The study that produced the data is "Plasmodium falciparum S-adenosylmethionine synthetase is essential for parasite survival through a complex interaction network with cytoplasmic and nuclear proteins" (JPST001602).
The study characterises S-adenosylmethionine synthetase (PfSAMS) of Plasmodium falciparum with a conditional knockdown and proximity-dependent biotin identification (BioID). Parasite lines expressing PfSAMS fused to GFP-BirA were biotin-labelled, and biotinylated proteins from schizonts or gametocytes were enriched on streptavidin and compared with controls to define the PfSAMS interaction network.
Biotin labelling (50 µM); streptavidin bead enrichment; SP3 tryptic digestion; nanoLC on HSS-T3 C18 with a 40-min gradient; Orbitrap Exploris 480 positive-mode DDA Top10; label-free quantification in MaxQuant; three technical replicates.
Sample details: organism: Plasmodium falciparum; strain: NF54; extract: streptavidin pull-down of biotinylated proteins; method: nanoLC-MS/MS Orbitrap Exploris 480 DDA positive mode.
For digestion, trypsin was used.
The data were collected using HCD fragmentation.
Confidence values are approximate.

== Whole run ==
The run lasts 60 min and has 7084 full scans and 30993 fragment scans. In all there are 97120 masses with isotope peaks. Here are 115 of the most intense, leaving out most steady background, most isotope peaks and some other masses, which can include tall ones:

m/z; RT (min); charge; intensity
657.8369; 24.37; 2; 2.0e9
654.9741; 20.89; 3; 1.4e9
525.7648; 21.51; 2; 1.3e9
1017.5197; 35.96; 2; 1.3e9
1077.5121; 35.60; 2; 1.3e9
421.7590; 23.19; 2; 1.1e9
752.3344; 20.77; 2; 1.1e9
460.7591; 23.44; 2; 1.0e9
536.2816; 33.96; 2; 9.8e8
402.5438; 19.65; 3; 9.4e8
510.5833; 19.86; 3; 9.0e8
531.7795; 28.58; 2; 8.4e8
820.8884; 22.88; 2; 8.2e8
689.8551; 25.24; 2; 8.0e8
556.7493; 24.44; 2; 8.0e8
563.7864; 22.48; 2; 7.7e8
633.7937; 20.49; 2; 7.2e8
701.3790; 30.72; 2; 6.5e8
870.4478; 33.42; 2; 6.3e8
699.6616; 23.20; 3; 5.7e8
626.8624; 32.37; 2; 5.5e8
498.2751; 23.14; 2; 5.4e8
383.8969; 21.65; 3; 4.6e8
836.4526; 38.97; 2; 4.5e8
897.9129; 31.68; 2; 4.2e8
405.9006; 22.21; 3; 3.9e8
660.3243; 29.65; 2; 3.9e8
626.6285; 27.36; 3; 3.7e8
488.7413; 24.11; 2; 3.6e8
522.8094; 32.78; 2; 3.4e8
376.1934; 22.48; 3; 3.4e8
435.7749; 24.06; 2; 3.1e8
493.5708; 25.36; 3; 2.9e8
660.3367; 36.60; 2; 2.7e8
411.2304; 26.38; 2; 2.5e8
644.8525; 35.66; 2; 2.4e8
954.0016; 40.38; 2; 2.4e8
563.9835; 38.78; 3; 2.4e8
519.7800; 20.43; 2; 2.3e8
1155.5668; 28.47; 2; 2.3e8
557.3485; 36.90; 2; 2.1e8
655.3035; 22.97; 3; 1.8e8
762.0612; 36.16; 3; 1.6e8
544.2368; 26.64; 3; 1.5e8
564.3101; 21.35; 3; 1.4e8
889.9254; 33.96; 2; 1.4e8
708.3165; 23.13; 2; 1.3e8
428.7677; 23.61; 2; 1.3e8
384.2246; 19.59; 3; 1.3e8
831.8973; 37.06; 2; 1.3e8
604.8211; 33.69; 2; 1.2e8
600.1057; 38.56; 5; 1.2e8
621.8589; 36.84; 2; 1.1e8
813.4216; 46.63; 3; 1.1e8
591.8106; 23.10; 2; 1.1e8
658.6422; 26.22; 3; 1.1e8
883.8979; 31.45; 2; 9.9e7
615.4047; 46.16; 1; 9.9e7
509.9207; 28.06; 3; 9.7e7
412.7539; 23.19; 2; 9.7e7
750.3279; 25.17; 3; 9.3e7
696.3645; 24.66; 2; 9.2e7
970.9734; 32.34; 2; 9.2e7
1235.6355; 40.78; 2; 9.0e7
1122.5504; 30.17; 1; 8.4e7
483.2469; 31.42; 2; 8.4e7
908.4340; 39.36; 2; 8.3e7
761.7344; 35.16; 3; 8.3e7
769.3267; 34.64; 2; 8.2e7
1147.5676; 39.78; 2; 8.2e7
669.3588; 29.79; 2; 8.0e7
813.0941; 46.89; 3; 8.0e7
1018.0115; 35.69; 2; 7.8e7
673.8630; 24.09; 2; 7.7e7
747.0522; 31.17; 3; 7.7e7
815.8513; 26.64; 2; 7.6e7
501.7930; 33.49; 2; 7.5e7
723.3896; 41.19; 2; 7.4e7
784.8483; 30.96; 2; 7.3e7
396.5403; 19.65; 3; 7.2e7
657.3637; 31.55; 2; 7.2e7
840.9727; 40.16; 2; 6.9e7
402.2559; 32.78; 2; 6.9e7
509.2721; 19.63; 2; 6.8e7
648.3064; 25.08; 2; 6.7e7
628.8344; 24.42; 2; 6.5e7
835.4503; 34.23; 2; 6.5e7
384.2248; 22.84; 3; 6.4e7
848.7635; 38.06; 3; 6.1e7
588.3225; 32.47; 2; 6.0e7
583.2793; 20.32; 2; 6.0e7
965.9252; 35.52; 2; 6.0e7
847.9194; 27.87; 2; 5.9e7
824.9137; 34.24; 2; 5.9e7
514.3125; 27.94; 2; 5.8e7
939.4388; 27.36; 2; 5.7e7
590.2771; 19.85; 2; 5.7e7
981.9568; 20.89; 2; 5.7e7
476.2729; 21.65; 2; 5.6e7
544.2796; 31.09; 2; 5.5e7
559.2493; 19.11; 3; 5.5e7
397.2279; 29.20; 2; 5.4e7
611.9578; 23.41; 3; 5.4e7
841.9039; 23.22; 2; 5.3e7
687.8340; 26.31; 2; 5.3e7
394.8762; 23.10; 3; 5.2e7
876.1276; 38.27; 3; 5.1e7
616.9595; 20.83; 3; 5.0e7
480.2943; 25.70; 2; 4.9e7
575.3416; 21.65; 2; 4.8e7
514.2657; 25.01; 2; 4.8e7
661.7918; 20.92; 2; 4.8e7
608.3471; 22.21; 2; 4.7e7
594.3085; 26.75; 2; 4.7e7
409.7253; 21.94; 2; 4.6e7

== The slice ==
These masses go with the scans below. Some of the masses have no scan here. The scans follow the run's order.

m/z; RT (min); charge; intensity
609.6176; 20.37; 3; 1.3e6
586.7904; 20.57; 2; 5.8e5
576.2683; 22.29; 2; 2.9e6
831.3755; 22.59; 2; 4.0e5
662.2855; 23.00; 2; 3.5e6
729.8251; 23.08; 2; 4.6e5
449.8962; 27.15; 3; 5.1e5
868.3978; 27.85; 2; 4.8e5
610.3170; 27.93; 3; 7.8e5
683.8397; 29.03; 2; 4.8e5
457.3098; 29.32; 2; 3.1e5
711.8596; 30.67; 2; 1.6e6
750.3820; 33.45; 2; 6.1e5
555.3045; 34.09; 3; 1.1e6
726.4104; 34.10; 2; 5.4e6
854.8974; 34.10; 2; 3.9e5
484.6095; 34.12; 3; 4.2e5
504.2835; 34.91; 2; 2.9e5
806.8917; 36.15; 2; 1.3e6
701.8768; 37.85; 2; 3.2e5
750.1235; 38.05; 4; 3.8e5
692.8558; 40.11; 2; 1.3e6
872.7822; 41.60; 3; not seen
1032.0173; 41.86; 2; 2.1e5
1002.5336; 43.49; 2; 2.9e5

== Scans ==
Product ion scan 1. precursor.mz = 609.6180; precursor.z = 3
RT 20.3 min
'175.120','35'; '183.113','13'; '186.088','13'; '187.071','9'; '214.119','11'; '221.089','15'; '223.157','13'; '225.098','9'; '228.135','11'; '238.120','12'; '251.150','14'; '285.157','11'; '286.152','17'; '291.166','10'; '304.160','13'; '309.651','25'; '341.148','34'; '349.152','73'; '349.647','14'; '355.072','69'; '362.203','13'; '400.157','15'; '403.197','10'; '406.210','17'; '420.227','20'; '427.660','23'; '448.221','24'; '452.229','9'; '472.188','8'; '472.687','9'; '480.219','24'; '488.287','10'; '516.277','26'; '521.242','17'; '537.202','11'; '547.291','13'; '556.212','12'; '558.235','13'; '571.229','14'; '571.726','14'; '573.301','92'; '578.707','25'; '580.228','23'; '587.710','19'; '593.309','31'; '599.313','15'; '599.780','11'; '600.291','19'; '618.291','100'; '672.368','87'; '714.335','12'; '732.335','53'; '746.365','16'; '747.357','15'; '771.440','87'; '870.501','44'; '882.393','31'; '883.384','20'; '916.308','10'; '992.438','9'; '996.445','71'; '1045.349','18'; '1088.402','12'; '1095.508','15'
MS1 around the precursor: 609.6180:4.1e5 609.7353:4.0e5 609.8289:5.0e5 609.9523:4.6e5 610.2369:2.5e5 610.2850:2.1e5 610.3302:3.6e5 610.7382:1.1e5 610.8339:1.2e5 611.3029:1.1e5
Labelled peaks: 228.135 = b2+, 309.651 = y5++, 341.148 = internal-PDQ, 406.210 = y3+, 452.229 = a4+, 472.188 = internal-PDQM, 480.219 = b4+, 521.242 = y4+, 593.309 = b5+, 600.291 = y5-H2O+, 618.291 = y5+, 714.335 = y6-H2O+, 732.335 = y6+, 882.393 = b8+, 996.445 = b9+, 1095.508 = b10+
Best candidate: LNDHISSDNVNPDQMK, near certain

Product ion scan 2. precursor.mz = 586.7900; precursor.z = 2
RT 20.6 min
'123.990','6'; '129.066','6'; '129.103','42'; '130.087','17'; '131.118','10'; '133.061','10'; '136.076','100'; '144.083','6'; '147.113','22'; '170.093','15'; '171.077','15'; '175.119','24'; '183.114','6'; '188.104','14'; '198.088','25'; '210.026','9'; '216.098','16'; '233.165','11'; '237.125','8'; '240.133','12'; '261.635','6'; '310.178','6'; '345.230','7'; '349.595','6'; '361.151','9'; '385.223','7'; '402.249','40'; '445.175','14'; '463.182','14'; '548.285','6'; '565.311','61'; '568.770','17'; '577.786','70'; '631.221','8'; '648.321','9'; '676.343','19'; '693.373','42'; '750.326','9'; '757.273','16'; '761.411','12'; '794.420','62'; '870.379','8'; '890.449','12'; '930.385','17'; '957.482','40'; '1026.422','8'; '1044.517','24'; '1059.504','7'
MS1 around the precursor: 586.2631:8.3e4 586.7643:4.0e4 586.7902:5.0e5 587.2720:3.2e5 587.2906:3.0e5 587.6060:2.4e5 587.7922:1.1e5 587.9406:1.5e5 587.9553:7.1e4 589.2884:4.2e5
Labelled peaks: 136.076 = imm Y, 175.119 = y1+, 188.104 = a2+, 198.088 = b2-H2O+, 216.098 = b2+, 345.230 = y3+, 361.151 = b3-H2O+, 385.223 = y4-NH3+, 402.249 = y4+, 463.182 = b4-NH3+, 548.285 = y5-NH3+, 565.311 = y5+, 577.786 = parent-H2O++, 676.343 = y6-NH3+, 693.373 = y6+, 794.420 = y7+, 957.482 = y8+, 1044.517 = y9+
Best candidate: QSYTQYGGLR, near certain

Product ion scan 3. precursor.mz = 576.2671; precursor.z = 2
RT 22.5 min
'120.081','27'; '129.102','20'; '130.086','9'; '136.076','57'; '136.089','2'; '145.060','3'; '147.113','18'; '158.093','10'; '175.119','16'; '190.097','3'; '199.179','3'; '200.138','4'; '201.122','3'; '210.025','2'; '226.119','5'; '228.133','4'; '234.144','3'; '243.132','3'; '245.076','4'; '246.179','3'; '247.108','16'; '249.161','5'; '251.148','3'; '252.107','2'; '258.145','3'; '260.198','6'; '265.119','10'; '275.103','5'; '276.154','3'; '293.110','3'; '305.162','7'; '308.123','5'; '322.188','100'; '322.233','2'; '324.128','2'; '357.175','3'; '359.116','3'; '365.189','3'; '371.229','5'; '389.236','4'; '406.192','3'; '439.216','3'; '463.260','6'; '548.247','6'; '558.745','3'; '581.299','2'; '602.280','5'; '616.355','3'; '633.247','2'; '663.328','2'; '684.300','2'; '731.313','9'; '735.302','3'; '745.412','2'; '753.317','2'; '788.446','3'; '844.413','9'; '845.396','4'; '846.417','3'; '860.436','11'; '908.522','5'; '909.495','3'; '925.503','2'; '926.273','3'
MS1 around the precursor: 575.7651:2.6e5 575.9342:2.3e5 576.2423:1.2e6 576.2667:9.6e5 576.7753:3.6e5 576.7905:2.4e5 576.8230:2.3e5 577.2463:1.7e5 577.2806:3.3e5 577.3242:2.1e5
Labelled peaks: 129.102 = y1-H2O+, 130.086 = y1-NH3+, 136.076 = imm Y, 145.060 = b2+, 147.113 = y1+, 258.145 = y2-H2O+, 276.154 = y2+, 308.123 = b3+, 439.216 = y3+, 602.280 = y4+, 731.313 = y5+, 844.413 = y6+
Best candidate: SGYIEYYEK, near certain

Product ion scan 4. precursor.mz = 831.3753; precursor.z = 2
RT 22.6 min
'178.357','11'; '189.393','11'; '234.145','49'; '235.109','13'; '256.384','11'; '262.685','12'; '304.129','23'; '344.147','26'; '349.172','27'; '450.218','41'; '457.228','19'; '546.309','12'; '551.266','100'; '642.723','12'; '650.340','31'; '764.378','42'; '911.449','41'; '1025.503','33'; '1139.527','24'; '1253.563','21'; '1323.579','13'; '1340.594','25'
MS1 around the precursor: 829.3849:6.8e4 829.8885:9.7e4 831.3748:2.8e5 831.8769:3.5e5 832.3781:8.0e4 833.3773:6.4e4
Labelled peaks: 234.145 = y2+, 235.109 = internal-SF, 304.129 = b3-H2O+, 349.172 = y3+, 450.218 = y4+, 551.266 = y5+, 650.340 = y6+, 764.378 = y7+, 911.449 = y8+, 1025.503 = y9+, 1139.527 = y10+, 1253.563 = y11+, 1323.579 = y12-NH3+, 1340.594 = y12+
Best candidate: SSFSNNNFNVTTDSK, near certain

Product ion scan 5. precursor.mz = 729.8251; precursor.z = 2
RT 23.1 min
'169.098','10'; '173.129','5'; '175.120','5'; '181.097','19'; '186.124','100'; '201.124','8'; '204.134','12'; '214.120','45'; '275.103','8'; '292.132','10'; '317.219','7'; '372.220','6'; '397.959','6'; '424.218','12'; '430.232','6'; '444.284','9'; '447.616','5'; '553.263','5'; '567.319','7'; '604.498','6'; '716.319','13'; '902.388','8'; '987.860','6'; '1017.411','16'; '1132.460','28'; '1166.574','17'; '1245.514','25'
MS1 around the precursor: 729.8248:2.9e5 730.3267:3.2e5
Labelled peaks: 186.124 = a2+, 214.120 = b2+, 424.218 = y3+, 553.263 = y4+, 716.319 = y5+, 902.388 = y7+, 1017.411 = y8+, 1132.460 = y9+, 1245.514 = y10+
Best candidate: NVIDDADYENYK, near certain

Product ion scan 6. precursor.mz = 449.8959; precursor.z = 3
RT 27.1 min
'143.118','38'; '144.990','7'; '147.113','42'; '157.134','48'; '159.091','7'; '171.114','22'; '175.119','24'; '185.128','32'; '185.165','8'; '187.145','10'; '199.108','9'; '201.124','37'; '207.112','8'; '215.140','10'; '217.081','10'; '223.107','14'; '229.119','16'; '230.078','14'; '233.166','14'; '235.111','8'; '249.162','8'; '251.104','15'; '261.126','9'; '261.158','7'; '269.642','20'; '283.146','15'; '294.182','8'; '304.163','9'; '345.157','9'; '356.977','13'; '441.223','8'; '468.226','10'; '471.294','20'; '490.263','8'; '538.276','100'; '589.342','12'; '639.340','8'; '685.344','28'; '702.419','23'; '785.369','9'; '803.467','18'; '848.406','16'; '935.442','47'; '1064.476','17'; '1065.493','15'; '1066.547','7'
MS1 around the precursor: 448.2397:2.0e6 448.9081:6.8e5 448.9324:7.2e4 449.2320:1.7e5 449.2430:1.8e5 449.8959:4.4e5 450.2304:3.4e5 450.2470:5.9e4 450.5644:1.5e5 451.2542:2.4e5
Labelled peaks: 143.118 = internal-AV-CO, 157.134 = a2+, 171.114 = internal-AV, 175.119 = y1+, 185.128 = b2+, 201.124 = internal-VE-CO, 217.081 = internal-ES, 223.107 = internal-SY-CO, 229.119 = internal-VE, 251.104 = internal-SY, 261.126 = y4-NH3++, 269.642 = y4++, 304.163 = y2+, 441.223 = y3+, 468.226 = y7++, 538.276 = y4+, 685.344 = y5+, 848.406 = y6+, 935.442 = y7+, 1064.476 = y8+
Best candidate: LAVESYFPHER, near certain

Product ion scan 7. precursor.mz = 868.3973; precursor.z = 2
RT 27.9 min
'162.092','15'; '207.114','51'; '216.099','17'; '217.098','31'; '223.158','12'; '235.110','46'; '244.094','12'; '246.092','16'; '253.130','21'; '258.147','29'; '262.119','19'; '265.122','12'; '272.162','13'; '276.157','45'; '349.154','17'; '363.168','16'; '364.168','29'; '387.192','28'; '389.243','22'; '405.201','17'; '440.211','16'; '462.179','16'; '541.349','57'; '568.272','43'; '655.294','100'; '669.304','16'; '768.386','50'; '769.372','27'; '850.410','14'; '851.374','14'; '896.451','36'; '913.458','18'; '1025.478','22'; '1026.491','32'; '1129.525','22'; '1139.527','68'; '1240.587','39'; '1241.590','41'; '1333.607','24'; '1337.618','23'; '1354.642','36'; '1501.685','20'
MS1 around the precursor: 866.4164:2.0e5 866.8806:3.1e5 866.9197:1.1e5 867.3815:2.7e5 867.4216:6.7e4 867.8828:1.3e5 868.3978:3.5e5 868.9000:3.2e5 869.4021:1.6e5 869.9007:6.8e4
Labelled peaks: 207.114 = a2+, 216.099 = internal-NT, 217.098 = b2-H2O+, 235.110 = b2+, 244.094 = internal-NE, 258.147 = y2-H2O+, 262.119 = internal-FN, 276.157 = y2+, 349.154 = internal-SFN, 363.168 = internal-FNT, 364.168 = b3-H2O+, 387.192 = y3-H2O+, 405.201 = y3+, 440.211 = y7-NH3++, 568.272 = y4+, 655.294 = y5+, 669.304 = y11-NH3++, 768.386 = y6+, 896.451 = y7+, 1025.478 = y8+, 1139.527 = y9+, 1240.587 = y10+, 1241.590 = y10+ isotope, 1337.618 = y11-NH3+, 1354.642 = y11+, 1501.685 = y12+
Best candidate: FSFNTNEQLSYEEK, near certain

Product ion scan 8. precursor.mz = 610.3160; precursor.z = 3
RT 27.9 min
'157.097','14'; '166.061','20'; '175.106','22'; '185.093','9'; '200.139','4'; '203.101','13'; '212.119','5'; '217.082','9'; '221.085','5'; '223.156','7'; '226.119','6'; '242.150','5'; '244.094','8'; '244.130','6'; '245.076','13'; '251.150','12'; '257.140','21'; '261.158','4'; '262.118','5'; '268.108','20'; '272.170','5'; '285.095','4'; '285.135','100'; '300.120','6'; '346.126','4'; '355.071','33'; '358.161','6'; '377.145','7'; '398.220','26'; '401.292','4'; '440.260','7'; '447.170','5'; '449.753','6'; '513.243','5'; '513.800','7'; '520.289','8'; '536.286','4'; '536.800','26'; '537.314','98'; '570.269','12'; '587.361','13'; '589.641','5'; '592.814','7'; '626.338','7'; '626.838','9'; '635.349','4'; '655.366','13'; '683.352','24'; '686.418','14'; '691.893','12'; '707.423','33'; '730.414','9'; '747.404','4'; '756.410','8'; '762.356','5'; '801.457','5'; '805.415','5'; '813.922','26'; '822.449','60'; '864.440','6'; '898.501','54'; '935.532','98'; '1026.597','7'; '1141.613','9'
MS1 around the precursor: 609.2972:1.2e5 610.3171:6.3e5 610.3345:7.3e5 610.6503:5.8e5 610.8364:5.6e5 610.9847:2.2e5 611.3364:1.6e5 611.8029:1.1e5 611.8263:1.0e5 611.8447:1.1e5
Labelled peaks: 175.106 = a2+, 185.093 = b2-H2O+, 203.101 = b2+, 300.120 = b3-H2O+, 346.126 = internal-TDE, 358.161 = internal-DEL, 401.292 = y3+, 447.170 = b4+, 449.753 = y8++, 513.800 = y9++, 587.361 = y5+, 626.338 = y11-H2O++, 626.838 = y11-NH3++, 635.349 = y11++, 686.418 = y6+, 691.893 = y12++, 747.404 = y13-H2O++, 756.410 = y13++, 762.356 = b14-H2O++, 801.457 = y7+, 805.415 = y14-NH3++, 813.922 = y14++, 864.440 = y15++, 898.501 = y8+, 1026.597 = y9+, 1141.613 = y10+
Best candidate: TTDELQDKPDVGELIR, near certain

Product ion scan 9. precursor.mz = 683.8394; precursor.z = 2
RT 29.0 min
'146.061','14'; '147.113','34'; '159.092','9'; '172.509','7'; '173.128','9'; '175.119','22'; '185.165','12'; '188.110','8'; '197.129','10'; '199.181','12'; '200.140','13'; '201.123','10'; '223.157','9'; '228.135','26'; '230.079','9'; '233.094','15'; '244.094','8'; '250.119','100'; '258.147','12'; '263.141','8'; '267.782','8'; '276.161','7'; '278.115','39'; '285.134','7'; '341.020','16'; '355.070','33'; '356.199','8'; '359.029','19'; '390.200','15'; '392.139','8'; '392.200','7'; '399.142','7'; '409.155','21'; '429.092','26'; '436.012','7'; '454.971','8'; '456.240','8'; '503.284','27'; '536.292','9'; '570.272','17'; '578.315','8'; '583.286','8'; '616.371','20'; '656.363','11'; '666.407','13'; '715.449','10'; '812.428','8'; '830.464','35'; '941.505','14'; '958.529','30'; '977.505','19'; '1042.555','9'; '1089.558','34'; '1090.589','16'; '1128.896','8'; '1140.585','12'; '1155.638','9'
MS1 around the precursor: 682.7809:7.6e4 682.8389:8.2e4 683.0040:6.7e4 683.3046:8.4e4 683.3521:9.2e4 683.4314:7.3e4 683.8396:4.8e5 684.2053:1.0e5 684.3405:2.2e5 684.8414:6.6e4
Labelled peaks: 147.113 = y1+, 200.140 = internal-LN-CO, 228.135 = internal-LN, 244.094 = internal-QD, 250.119 = a2+, 258.147 = y2-H2O+, 278.115 = b2+, 390.200 = y3+, 409.155 = b3+, 503.284 = y4+, 616.371 = y5+, 830.464 = y7+, 941.505 = y8-NH3+, 958.529 = y8+, 1089.558 = y9+
Best candidate: NYMQDVILNEK, near certain

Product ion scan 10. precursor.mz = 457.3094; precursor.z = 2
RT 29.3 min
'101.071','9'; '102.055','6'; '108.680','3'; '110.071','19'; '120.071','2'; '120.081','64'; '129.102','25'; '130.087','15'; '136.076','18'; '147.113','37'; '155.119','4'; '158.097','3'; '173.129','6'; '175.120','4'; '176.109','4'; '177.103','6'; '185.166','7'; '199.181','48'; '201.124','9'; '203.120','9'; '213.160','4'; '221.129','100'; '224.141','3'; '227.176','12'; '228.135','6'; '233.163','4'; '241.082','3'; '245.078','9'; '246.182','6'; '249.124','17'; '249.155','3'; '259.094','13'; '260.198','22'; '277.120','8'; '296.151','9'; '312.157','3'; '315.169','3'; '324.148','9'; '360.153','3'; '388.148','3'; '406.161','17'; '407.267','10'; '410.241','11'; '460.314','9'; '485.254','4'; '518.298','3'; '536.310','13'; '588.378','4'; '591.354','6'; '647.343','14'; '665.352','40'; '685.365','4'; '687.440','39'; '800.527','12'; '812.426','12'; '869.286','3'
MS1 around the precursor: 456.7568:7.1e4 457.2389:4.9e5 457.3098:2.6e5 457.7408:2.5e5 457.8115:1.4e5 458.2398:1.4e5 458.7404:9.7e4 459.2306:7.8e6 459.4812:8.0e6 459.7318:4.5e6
Labelled peaks: 101.071 = imm Q, 129.102 = y1-H2O+, 130.087 = y1-NH3+, 147.113 = y1+, 199.181 = a2+, 227.176 = b2+, 260.198 = y2+, 315.169 = internal-VQS, 460.314 = y4+, 588.378 = y5+, 687.440 = y6+, 800.527 = y7+
Best candidate: IIVQSIIK, very likely

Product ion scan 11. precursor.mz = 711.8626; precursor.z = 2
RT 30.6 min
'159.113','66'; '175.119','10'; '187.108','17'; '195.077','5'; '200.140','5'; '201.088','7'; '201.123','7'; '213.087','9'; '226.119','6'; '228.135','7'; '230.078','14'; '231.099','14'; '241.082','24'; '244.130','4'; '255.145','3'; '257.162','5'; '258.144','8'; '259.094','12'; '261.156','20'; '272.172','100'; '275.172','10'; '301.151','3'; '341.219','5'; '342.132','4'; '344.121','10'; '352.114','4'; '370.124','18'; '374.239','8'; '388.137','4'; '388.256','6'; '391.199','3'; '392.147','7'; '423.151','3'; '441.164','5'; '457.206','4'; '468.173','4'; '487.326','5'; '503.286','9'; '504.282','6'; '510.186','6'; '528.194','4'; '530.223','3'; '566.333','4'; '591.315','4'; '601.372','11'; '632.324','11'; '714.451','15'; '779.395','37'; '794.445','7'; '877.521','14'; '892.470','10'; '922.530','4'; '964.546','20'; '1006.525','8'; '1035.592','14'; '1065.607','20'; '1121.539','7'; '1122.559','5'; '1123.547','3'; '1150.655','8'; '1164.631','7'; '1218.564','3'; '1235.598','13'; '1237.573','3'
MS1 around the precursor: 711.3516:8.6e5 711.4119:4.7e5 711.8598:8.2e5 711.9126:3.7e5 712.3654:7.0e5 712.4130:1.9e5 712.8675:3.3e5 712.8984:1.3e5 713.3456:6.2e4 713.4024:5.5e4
Labelled peaks: 231.099 = a2+, 241.082 = b2-H2O+, 244.130 = y2-NH3+, 259.094 = b2+, 261.156 = y2+, 341.219 = internal-LNL, 370.124 = b3-H2O+, 374.239 = y3+, 388.137 = b3+, 391.199 = internal-YLN, 441.164 = b4-H2O+, 487.326 = y4+, 504.282 = internal-YLNL, 528.194 = b5-H2O+, 601.372 = y5+, 714.451 = y6+, 877.521 = y7+, 964.546 = y8+, 1035.592 = y9+, 1164.631 = y10+
Best candidate: EEEASYLNLINK, near certain

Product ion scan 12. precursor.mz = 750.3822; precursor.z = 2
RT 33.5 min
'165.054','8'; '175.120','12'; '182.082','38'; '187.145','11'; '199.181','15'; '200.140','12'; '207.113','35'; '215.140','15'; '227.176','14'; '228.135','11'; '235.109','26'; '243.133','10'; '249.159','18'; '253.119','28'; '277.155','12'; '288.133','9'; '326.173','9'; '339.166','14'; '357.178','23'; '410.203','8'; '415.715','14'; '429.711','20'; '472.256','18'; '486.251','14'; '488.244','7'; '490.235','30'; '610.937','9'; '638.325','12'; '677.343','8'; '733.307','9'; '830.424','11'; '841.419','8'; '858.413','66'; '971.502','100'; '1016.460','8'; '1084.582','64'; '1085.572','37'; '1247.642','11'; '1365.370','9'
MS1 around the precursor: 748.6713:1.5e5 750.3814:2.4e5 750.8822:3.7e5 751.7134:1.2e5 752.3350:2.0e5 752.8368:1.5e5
Labelled peaks: 182.082 = y1+, 199.181 = internal-LL-CO, 200.140 = a3+, 227.176 = internal-LL, 228.135 = b3+, 235.109 = y2-H2O+, 249.159 = internal-YL-CO, 253.119 = y2+, 277.155 = internal-YL, 429.711 = b9++, 486.251 = b10++, 638.325 = b7+, 677.343 = b8-H2O+, 830.424 = a9+, 858.413 = b9+, 971.502 = b10+, 1084.582 = b11+, 1247.642 = b12+
Best candidate: GVAHTTAGYLLYAY, near certain

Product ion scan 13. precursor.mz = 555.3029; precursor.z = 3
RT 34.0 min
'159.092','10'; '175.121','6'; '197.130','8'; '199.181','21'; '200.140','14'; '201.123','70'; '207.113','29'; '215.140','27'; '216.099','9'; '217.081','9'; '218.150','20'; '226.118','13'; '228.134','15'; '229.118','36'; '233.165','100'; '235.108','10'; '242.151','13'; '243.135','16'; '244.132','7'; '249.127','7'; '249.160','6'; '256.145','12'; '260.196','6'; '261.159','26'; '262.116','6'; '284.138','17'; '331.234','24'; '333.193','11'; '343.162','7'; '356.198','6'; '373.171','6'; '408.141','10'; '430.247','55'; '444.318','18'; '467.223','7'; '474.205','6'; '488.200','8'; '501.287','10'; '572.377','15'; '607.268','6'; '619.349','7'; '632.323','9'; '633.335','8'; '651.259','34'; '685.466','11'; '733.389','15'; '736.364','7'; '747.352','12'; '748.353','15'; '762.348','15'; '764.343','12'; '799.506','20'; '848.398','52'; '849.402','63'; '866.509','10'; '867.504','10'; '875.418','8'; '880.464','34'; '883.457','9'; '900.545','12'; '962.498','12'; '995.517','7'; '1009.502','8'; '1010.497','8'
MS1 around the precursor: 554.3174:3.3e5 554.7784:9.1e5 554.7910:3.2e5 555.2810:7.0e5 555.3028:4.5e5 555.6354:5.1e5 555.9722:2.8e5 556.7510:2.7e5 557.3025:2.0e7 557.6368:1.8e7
Labelled peaks: 200.140 = y2-H2O+, 201.123 = y2-NH3+, 218.150 = y2+, 226.118 = b2-H2O+, 244.132 = b2+, 331.234 = y3+, 373.171 = b3+, 408.141 = internal-EDY, 444.318 = y4+, 488.200 = b4+, 572.377 = y5+, 651.259 = b5+, 685.466 = y6+, 764.343 = b6+, 799.506 = y7+, 900.545 = y8+
Best candidate: DKEDYLTNLQILAK, near certain
Likely co-fragmented peptide: FLTDMAPWK, charge 2, m/z 554.78; its peaks: 261.159 = b2+, 333.193 = y2+, 430.247 = y3+, 632.323 = y5+, 747.352 = y6+, 848.398 = y7+

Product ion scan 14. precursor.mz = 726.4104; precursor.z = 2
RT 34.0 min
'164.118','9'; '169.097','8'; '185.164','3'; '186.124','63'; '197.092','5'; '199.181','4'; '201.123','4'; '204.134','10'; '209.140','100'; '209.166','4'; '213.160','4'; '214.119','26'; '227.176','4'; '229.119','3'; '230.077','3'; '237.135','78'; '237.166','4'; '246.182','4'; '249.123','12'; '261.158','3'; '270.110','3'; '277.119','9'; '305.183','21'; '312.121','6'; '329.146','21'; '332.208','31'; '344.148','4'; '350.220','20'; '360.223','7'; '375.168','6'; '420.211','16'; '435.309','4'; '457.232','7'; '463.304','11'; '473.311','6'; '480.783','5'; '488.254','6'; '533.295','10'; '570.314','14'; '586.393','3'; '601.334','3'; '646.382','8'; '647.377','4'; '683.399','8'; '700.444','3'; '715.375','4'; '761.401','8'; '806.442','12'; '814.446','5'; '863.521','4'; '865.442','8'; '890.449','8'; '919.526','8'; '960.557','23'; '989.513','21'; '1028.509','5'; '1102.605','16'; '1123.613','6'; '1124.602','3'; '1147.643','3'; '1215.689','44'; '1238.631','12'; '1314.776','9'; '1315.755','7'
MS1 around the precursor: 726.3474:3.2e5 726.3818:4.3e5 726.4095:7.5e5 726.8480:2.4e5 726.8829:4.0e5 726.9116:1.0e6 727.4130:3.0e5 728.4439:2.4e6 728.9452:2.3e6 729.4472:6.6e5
Labelled peaks: 185.164 = internal-VL-CO, 186.124 = y2-H2O+, 199.181 = internal-LI-CO, 201.123 = internal-VE-CO, 204.134 = y2+, 209.140 = a2+, 213.160 = internal-VL, 227.176 = internal-LI, 229.119 = internal-VE, 237.135 = b2+, 305.183 = y3+, 332.208 = b3-H2O+, 344.148 = internal-VED, 350.220 = b3+, 420.211 = y4+, 435.309 = a4+, 457.232 = internal-IVED, 463.304 = b4+, 533.295 = y5+, 646.382 = y6+, 761.401 = y7+, 806.442 = b7+, 890.449 = y8+, 919.526 = b8+, 989.513 = y9+, 1102.605 = y10+, 1147.643 = b10+, 1215.689 = y11+
Best candidate: HVLIVEDIIDTGK, near certain

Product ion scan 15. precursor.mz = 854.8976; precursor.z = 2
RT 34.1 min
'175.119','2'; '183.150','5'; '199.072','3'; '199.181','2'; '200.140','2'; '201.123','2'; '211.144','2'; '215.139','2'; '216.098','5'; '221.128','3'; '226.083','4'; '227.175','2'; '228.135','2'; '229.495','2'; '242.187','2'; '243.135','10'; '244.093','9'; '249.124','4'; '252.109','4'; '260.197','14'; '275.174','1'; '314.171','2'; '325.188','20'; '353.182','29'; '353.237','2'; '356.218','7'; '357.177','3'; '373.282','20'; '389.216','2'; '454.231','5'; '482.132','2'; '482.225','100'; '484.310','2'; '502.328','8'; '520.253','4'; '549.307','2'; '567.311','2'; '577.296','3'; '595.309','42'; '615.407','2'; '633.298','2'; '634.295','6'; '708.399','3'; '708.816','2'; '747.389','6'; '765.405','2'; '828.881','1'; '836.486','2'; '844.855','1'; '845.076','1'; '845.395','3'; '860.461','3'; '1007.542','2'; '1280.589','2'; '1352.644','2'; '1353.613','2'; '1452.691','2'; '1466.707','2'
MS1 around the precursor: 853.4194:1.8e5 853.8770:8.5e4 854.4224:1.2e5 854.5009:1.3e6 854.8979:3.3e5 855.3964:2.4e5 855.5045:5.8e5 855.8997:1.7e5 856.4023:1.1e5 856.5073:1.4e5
Labelled peaks: 216.098 = a2+, 226.083 = b2-H2O+, 244.093 = b2+, 275.174 = y2+, 357.177 = b3+, 389.216 = y3+, 520.253 = y4+, 634.295 = y5+, 747.389 = y6+, 860.461 = y7+, 1007.542 = y8+
Best candidate: NELDDDFILNMNQK, very likely

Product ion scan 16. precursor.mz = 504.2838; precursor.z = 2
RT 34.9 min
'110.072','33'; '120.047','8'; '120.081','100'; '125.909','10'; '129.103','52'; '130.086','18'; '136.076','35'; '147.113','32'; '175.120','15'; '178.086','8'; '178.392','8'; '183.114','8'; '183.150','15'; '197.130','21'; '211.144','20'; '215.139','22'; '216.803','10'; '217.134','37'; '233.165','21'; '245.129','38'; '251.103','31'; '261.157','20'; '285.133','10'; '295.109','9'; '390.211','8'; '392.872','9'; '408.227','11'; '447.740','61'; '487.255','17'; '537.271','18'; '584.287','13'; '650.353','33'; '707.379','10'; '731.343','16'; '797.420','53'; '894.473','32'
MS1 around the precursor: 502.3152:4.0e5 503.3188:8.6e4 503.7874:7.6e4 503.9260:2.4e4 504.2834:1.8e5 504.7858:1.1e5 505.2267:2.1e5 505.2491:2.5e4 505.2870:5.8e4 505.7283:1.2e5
Labelled peaks: 120.081 = imm F, 129.103 = y1-H2O+, 130.086 = y1-NH3+, 147.113 = y1+, 183.150 = a2+, 211.144 = b2+, 217.134 = internal-PF-CO, 245.129 = internal-PF, 261.157 = y2+, 390.211 = y6-H2O++, 408.227 = y3+, 447.740 = y7++, 487.255 = internal-PFLE, 537.271 = y4+, 650.353 = y5+, 797.420 = y6+, 894.473 = y7+
Best candidate: IPFLEFNK, near certain

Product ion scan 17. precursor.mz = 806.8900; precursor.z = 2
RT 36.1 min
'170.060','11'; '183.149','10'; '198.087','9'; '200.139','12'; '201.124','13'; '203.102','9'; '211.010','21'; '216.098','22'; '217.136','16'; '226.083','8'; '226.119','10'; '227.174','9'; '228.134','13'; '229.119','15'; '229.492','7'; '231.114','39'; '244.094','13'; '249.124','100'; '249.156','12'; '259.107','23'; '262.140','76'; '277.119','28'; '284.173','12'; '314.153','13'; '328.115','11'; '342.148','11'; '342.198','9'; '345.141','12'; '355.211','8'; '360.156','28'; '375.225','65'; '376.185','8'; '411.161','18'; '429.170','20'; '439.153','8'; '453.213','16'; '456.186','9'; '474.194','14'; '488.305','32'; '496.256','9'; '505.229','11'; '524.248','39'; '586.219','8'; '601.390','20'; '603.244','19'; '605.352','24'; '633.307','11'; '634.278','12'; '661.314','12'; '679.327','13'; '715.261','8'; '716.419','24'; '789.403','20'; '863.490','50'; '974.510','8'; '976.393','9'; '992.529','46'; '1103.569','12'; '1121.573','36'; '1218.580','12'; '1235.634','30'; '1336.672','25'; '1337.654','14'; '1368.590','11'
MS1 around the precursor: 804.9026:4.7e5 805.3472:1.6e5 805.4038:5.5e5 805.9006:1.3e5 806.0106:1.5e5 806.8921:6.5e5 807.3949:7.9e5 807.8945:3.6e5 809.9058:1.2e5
Labelled peaks: 198.087 = internal-TN-H2O, 201.124 = internal-DL-CO, 216.098 = internal-TN, 226.083 = internal-NE-H2O, 227.174 = internal-LI, 229.119 = internal-DL, 244.094 = internal-NE, 249.124 = a2+, 259.107 = b2-H2O+, 262.140 = y2+, 277.119 = b2+, 345.141 = internal-TNE, 360.156 = b3-H2O+, 375.225 = y3+, 376.185 = internal-FDL, 474.194 = b4-H2O+, 488.305 = y4+, 505.229 = internal-EFDL, 601.390 = y5+, 603.244 = b5-H2O+, 716.419 = y6+, 863.490 = y7+, 974.510 = y8-H2O+, 992.529 = y8+, 1103.569 = y9-H2O+, 1121.573 = y9+, 1218.580 = y10-NH3+, 1336.672 = y11+
Best candidate: EFTNEEFDLIIDK, near certain

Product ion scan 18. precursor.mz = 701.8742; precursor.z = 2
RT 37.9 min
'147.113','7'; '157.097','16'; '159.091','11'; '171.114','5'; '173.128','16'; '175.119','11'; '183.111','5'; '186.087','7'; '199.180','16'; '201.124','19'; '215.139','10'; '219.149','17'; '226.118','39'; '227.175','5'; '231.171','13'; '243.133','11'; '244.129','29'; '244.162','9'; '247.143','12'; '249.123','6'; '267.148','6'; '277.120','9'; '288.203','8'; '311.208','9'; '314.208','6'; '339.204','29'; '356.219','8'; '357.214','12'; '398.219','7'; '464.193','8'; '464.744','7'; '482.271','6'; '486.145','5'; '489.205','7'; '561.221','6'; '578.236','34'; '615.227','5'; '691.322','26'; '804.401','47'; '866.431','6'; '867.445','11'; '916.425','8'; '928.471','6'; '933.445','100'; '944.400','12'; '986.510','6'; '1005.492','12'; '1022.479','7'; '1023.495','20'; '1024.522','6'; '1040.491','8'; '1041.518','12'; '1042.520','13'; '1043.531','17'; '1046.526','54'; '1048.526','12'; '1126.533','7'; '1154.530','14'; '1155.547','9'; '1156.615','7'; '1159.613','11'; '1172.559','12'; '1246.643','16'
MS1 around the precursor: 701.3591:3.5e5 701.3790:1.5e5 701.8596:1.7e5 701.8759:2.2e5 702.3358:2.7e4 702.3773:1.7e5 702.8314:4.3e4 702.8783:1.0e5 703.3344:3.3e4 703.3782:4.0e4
Labelled peaks: 157.097 = b2+, 173.128 = internal-SL-CO, 175.119 = y1+, 183.111 = internal-SL-H2O, 199.180 = internal-LI-CO, 201.124 = internal-SL, 215.139 = internal-IE-CO, 226.118 = b3-H2O+, 227.175 = internal-LI, 243.133 = internal-IE, 244.129 = b3+, 314.208 = internal-SLI, 339.204 = b4-H2O+, 356.219 = internal-LIE, 357.214 = b4+, 464.193 = y3+, 578.236 = y4+, 691.322 = y5+, 804.401 = y6+, 916.425 = y7-NH3+, 933.445 = y7+, 1046.526 = y8+, 1159.613 = y9+, 1246.643 = y10+
Best candidate: GVSLIELINC(cam)ER, near certain

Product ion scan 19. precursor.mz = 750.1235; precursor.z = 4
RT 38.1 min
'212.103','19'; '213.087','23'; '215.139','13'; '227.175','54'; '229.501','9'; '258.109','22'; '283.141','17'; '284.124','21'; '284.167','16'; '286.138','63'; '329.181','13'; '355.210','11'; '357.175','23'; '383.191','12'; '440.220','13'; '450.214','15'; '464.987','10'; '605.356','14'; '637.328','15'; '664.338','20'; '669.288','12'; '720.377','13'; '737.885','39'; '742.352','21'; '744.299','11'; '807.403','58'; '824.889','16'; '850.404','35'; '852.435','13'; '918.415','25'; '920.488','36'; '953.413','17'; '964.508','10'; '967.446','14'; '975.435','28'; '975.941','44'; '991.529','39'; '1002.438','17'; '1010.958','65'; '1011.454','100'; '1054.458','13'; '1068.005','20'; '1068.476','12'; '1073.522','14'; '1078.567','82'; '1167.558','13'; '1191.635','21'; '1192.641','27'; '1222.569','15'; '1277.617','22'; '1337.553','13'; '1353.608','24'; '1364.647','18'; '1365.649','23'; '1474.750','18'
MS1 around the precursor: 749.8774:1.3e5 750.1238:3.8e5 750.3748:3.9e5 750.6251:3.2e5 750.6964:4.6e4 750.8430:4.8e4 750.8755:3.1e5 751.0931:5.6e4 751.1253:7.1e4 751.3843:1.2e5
Labelled peaks: nothing assigned
Best candidate: unknown

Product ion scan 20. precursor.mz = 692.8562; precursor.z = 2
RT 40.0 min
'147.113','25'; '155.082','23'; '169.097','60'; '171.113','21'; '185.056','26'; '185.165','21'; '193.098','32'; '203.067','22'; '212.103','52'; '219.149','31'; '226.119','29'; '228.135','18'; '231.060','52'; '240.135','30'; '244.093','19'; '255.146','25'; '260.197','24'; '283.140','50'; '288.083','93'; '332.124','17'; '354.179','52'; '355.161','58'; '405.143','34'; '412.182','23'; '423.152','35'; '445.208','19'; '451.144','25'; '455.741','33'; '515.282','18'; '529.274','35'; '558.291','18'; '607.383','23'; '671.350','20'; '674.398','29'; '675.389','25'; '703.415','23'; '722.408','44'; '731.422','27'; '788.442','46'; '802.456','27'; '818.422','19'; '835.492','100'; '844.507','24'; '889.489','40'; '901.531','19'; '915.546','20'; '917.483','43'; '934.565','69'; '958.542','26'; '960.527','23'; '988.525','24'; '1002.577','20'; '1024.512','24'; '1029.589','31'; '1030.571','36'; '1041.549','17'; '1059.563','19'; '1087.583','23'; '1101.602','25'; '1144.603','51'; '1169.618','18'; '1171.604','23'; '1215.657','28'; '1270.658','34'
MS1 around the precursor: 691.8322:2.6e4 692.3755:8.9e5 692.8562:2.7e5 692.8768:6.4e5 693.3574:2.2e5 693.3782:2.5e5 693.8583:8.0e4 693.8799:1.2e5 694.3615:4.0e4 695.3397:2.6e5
Labelled peaks: 147.113 = y1+, 203.067 = a2+, 231.060 = b2+, 260.197 = y2+, 288.083 = b3+, 423.152 = a4+, 451.144 = b4+, 607.383 = y5+, 722.408 = y6+, 835.492 = y7+, 934.565 = y8+
Best candidate: DDGYVIDFSILK, near certain

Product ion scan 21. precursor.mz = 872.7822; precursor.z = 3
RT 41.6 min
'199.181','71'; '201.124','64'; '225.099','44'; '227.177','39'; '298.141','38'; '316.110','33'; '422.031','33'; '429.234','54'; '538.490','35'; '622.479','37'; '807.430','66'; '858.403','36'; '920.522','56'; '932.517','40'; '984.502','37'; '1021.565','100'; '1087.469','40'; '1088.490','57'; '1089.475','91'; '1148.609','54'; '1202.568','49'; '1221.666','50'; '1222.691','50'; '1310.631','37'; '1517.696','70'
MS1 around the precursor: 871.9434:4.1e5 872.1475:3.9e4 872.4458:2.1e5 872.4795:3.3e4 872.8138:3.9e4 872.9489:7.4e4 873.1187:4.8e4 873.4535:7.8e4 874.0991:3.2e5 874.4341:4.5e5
Labelled peaks: 225.099 = b2+, 807.430 = y6+, 858.403 = b7+, 920.522 = y7+, 1021.565 = y8+, 1221.666 = y10+
Best candidate: SHIIYEDLSSSYSITIENYLLR, very likely

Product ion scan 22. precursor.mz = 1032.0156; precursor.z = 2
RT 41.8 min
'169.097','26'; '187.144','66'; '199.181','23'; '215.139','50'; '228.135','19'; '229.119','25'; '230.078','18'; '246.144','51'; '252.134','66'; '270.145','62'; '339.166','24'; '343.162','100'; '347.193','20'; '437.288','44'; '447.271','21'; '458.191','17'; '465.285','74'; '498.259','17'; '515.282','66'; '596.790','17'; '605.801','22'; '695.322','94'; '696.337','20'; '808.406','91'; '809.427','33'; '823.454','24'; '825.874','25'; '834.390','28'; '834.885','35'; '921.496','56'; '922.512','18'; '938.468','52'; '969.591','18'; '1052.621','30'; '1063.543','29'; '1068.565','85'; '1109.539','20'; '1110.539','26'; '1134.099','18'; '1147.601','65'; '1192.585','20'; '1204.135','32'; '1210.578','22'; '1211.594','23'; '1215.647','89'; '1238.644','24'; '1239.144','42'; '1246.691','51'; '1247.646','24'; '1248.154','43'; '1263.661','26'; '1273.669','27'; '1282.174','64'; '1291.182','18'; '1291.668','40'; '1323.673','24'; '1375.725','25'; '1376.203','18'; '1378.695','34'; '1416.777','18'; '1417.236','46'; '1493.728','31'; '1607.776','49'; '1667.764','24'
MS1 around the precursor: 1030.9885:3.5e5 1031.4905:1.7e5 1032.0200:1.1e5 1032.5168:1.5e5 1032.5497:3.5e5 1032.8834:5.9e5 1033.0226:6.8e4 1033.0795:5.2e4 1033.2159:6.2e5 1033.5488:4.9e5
Labelled peaks: 228.135 = b2+, 343.162 = b3+, 458.191 = internal-DLND, 695.322 = y7+, 808.406 = y8+, 921.496 = y9+, 1068.565 = y10+, 1215.647 = y11+, 1378.695 = y12+, 1493.728 = y13+, 1607.776 = y14+
Best candidate: LNDLNDYFFILGSTSTSR, near certain

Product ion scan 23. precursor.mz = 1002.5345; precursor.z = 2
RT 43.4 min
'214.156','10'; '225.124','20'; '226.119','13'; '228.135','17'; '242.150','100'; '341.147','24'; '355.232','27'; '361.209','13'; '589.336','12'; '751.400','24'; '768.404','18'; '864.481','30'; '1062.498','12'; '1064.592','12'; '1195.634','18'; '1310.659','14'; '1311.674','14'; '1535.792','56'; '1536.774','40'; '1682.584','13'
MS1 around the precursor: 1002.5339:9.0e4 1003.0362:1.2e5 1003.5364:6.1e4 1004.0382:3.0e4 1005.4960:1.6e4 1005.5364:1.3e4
Labelled peaks: 214.156 = a2+, 225.124 = b2-NH3+, 226.119 = internal-PQ, 228.135 = internal-LN, 242.150 = b2+, 341.147 = internal-PQD, 355.232 = b3+, 361.209 = y3+, 751.400 = y6+, 768.404 = y13++, 864.481 = y7+, 1064.592 = y9+, 1195.634 = y10+, 1310.659 = y11+, 1311.674 = y11+ isotope, 1535.792 = y13+
Best candidate: IQLNPQDMSIIYNIVDK, near certain

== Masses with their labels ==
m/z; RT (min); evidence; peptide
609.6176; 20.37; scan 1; LNDHISSDNVNPDQMK
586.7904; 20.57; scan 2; QSYTQYGGLR
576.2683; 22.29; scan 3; SGYIEYYEK
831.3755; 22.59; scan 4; SSFSNNNFNVTTDSK
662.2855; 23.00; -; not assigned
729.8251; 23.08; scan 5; NVIDDADYENYK
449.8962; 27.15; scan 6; LAVESYFPHER
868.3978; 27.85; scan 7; FSFNTNEQLSYEEK
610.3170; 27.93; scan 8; TTDELQDKPDVGELIR
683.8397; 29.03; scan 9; NYMQDVILNEK
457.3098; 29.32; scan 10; IIVQSIIK
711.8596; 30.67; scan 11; EEEASYLNLINK
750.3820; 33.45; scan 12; GVAHTTAGYLLYAY
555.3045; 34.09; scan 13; DKEDYLTNLQILAK
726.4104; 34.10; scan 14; HVLIVEDIIDTGK
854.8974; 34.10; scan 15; NELDDDFILNMNQK
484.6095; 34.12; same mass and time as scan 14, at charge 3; HVLIVEDIIDTGK
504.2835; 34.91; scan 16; IPFLEFNK
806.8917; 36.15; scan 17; EFTNEEFDLIIDK
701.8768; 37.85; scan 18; GVSLIELINC(cam)ER
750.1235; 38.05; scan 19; not assigned
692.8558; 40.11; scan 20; DDGYVIDFSILK
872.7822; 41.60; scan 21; SHIIYEDLSSSYSITIENYLLR
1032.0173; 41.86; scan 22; LNDLNDYFFILGSTSTSR
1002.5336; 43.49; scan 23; IQLNPQDMSIIYNIVDK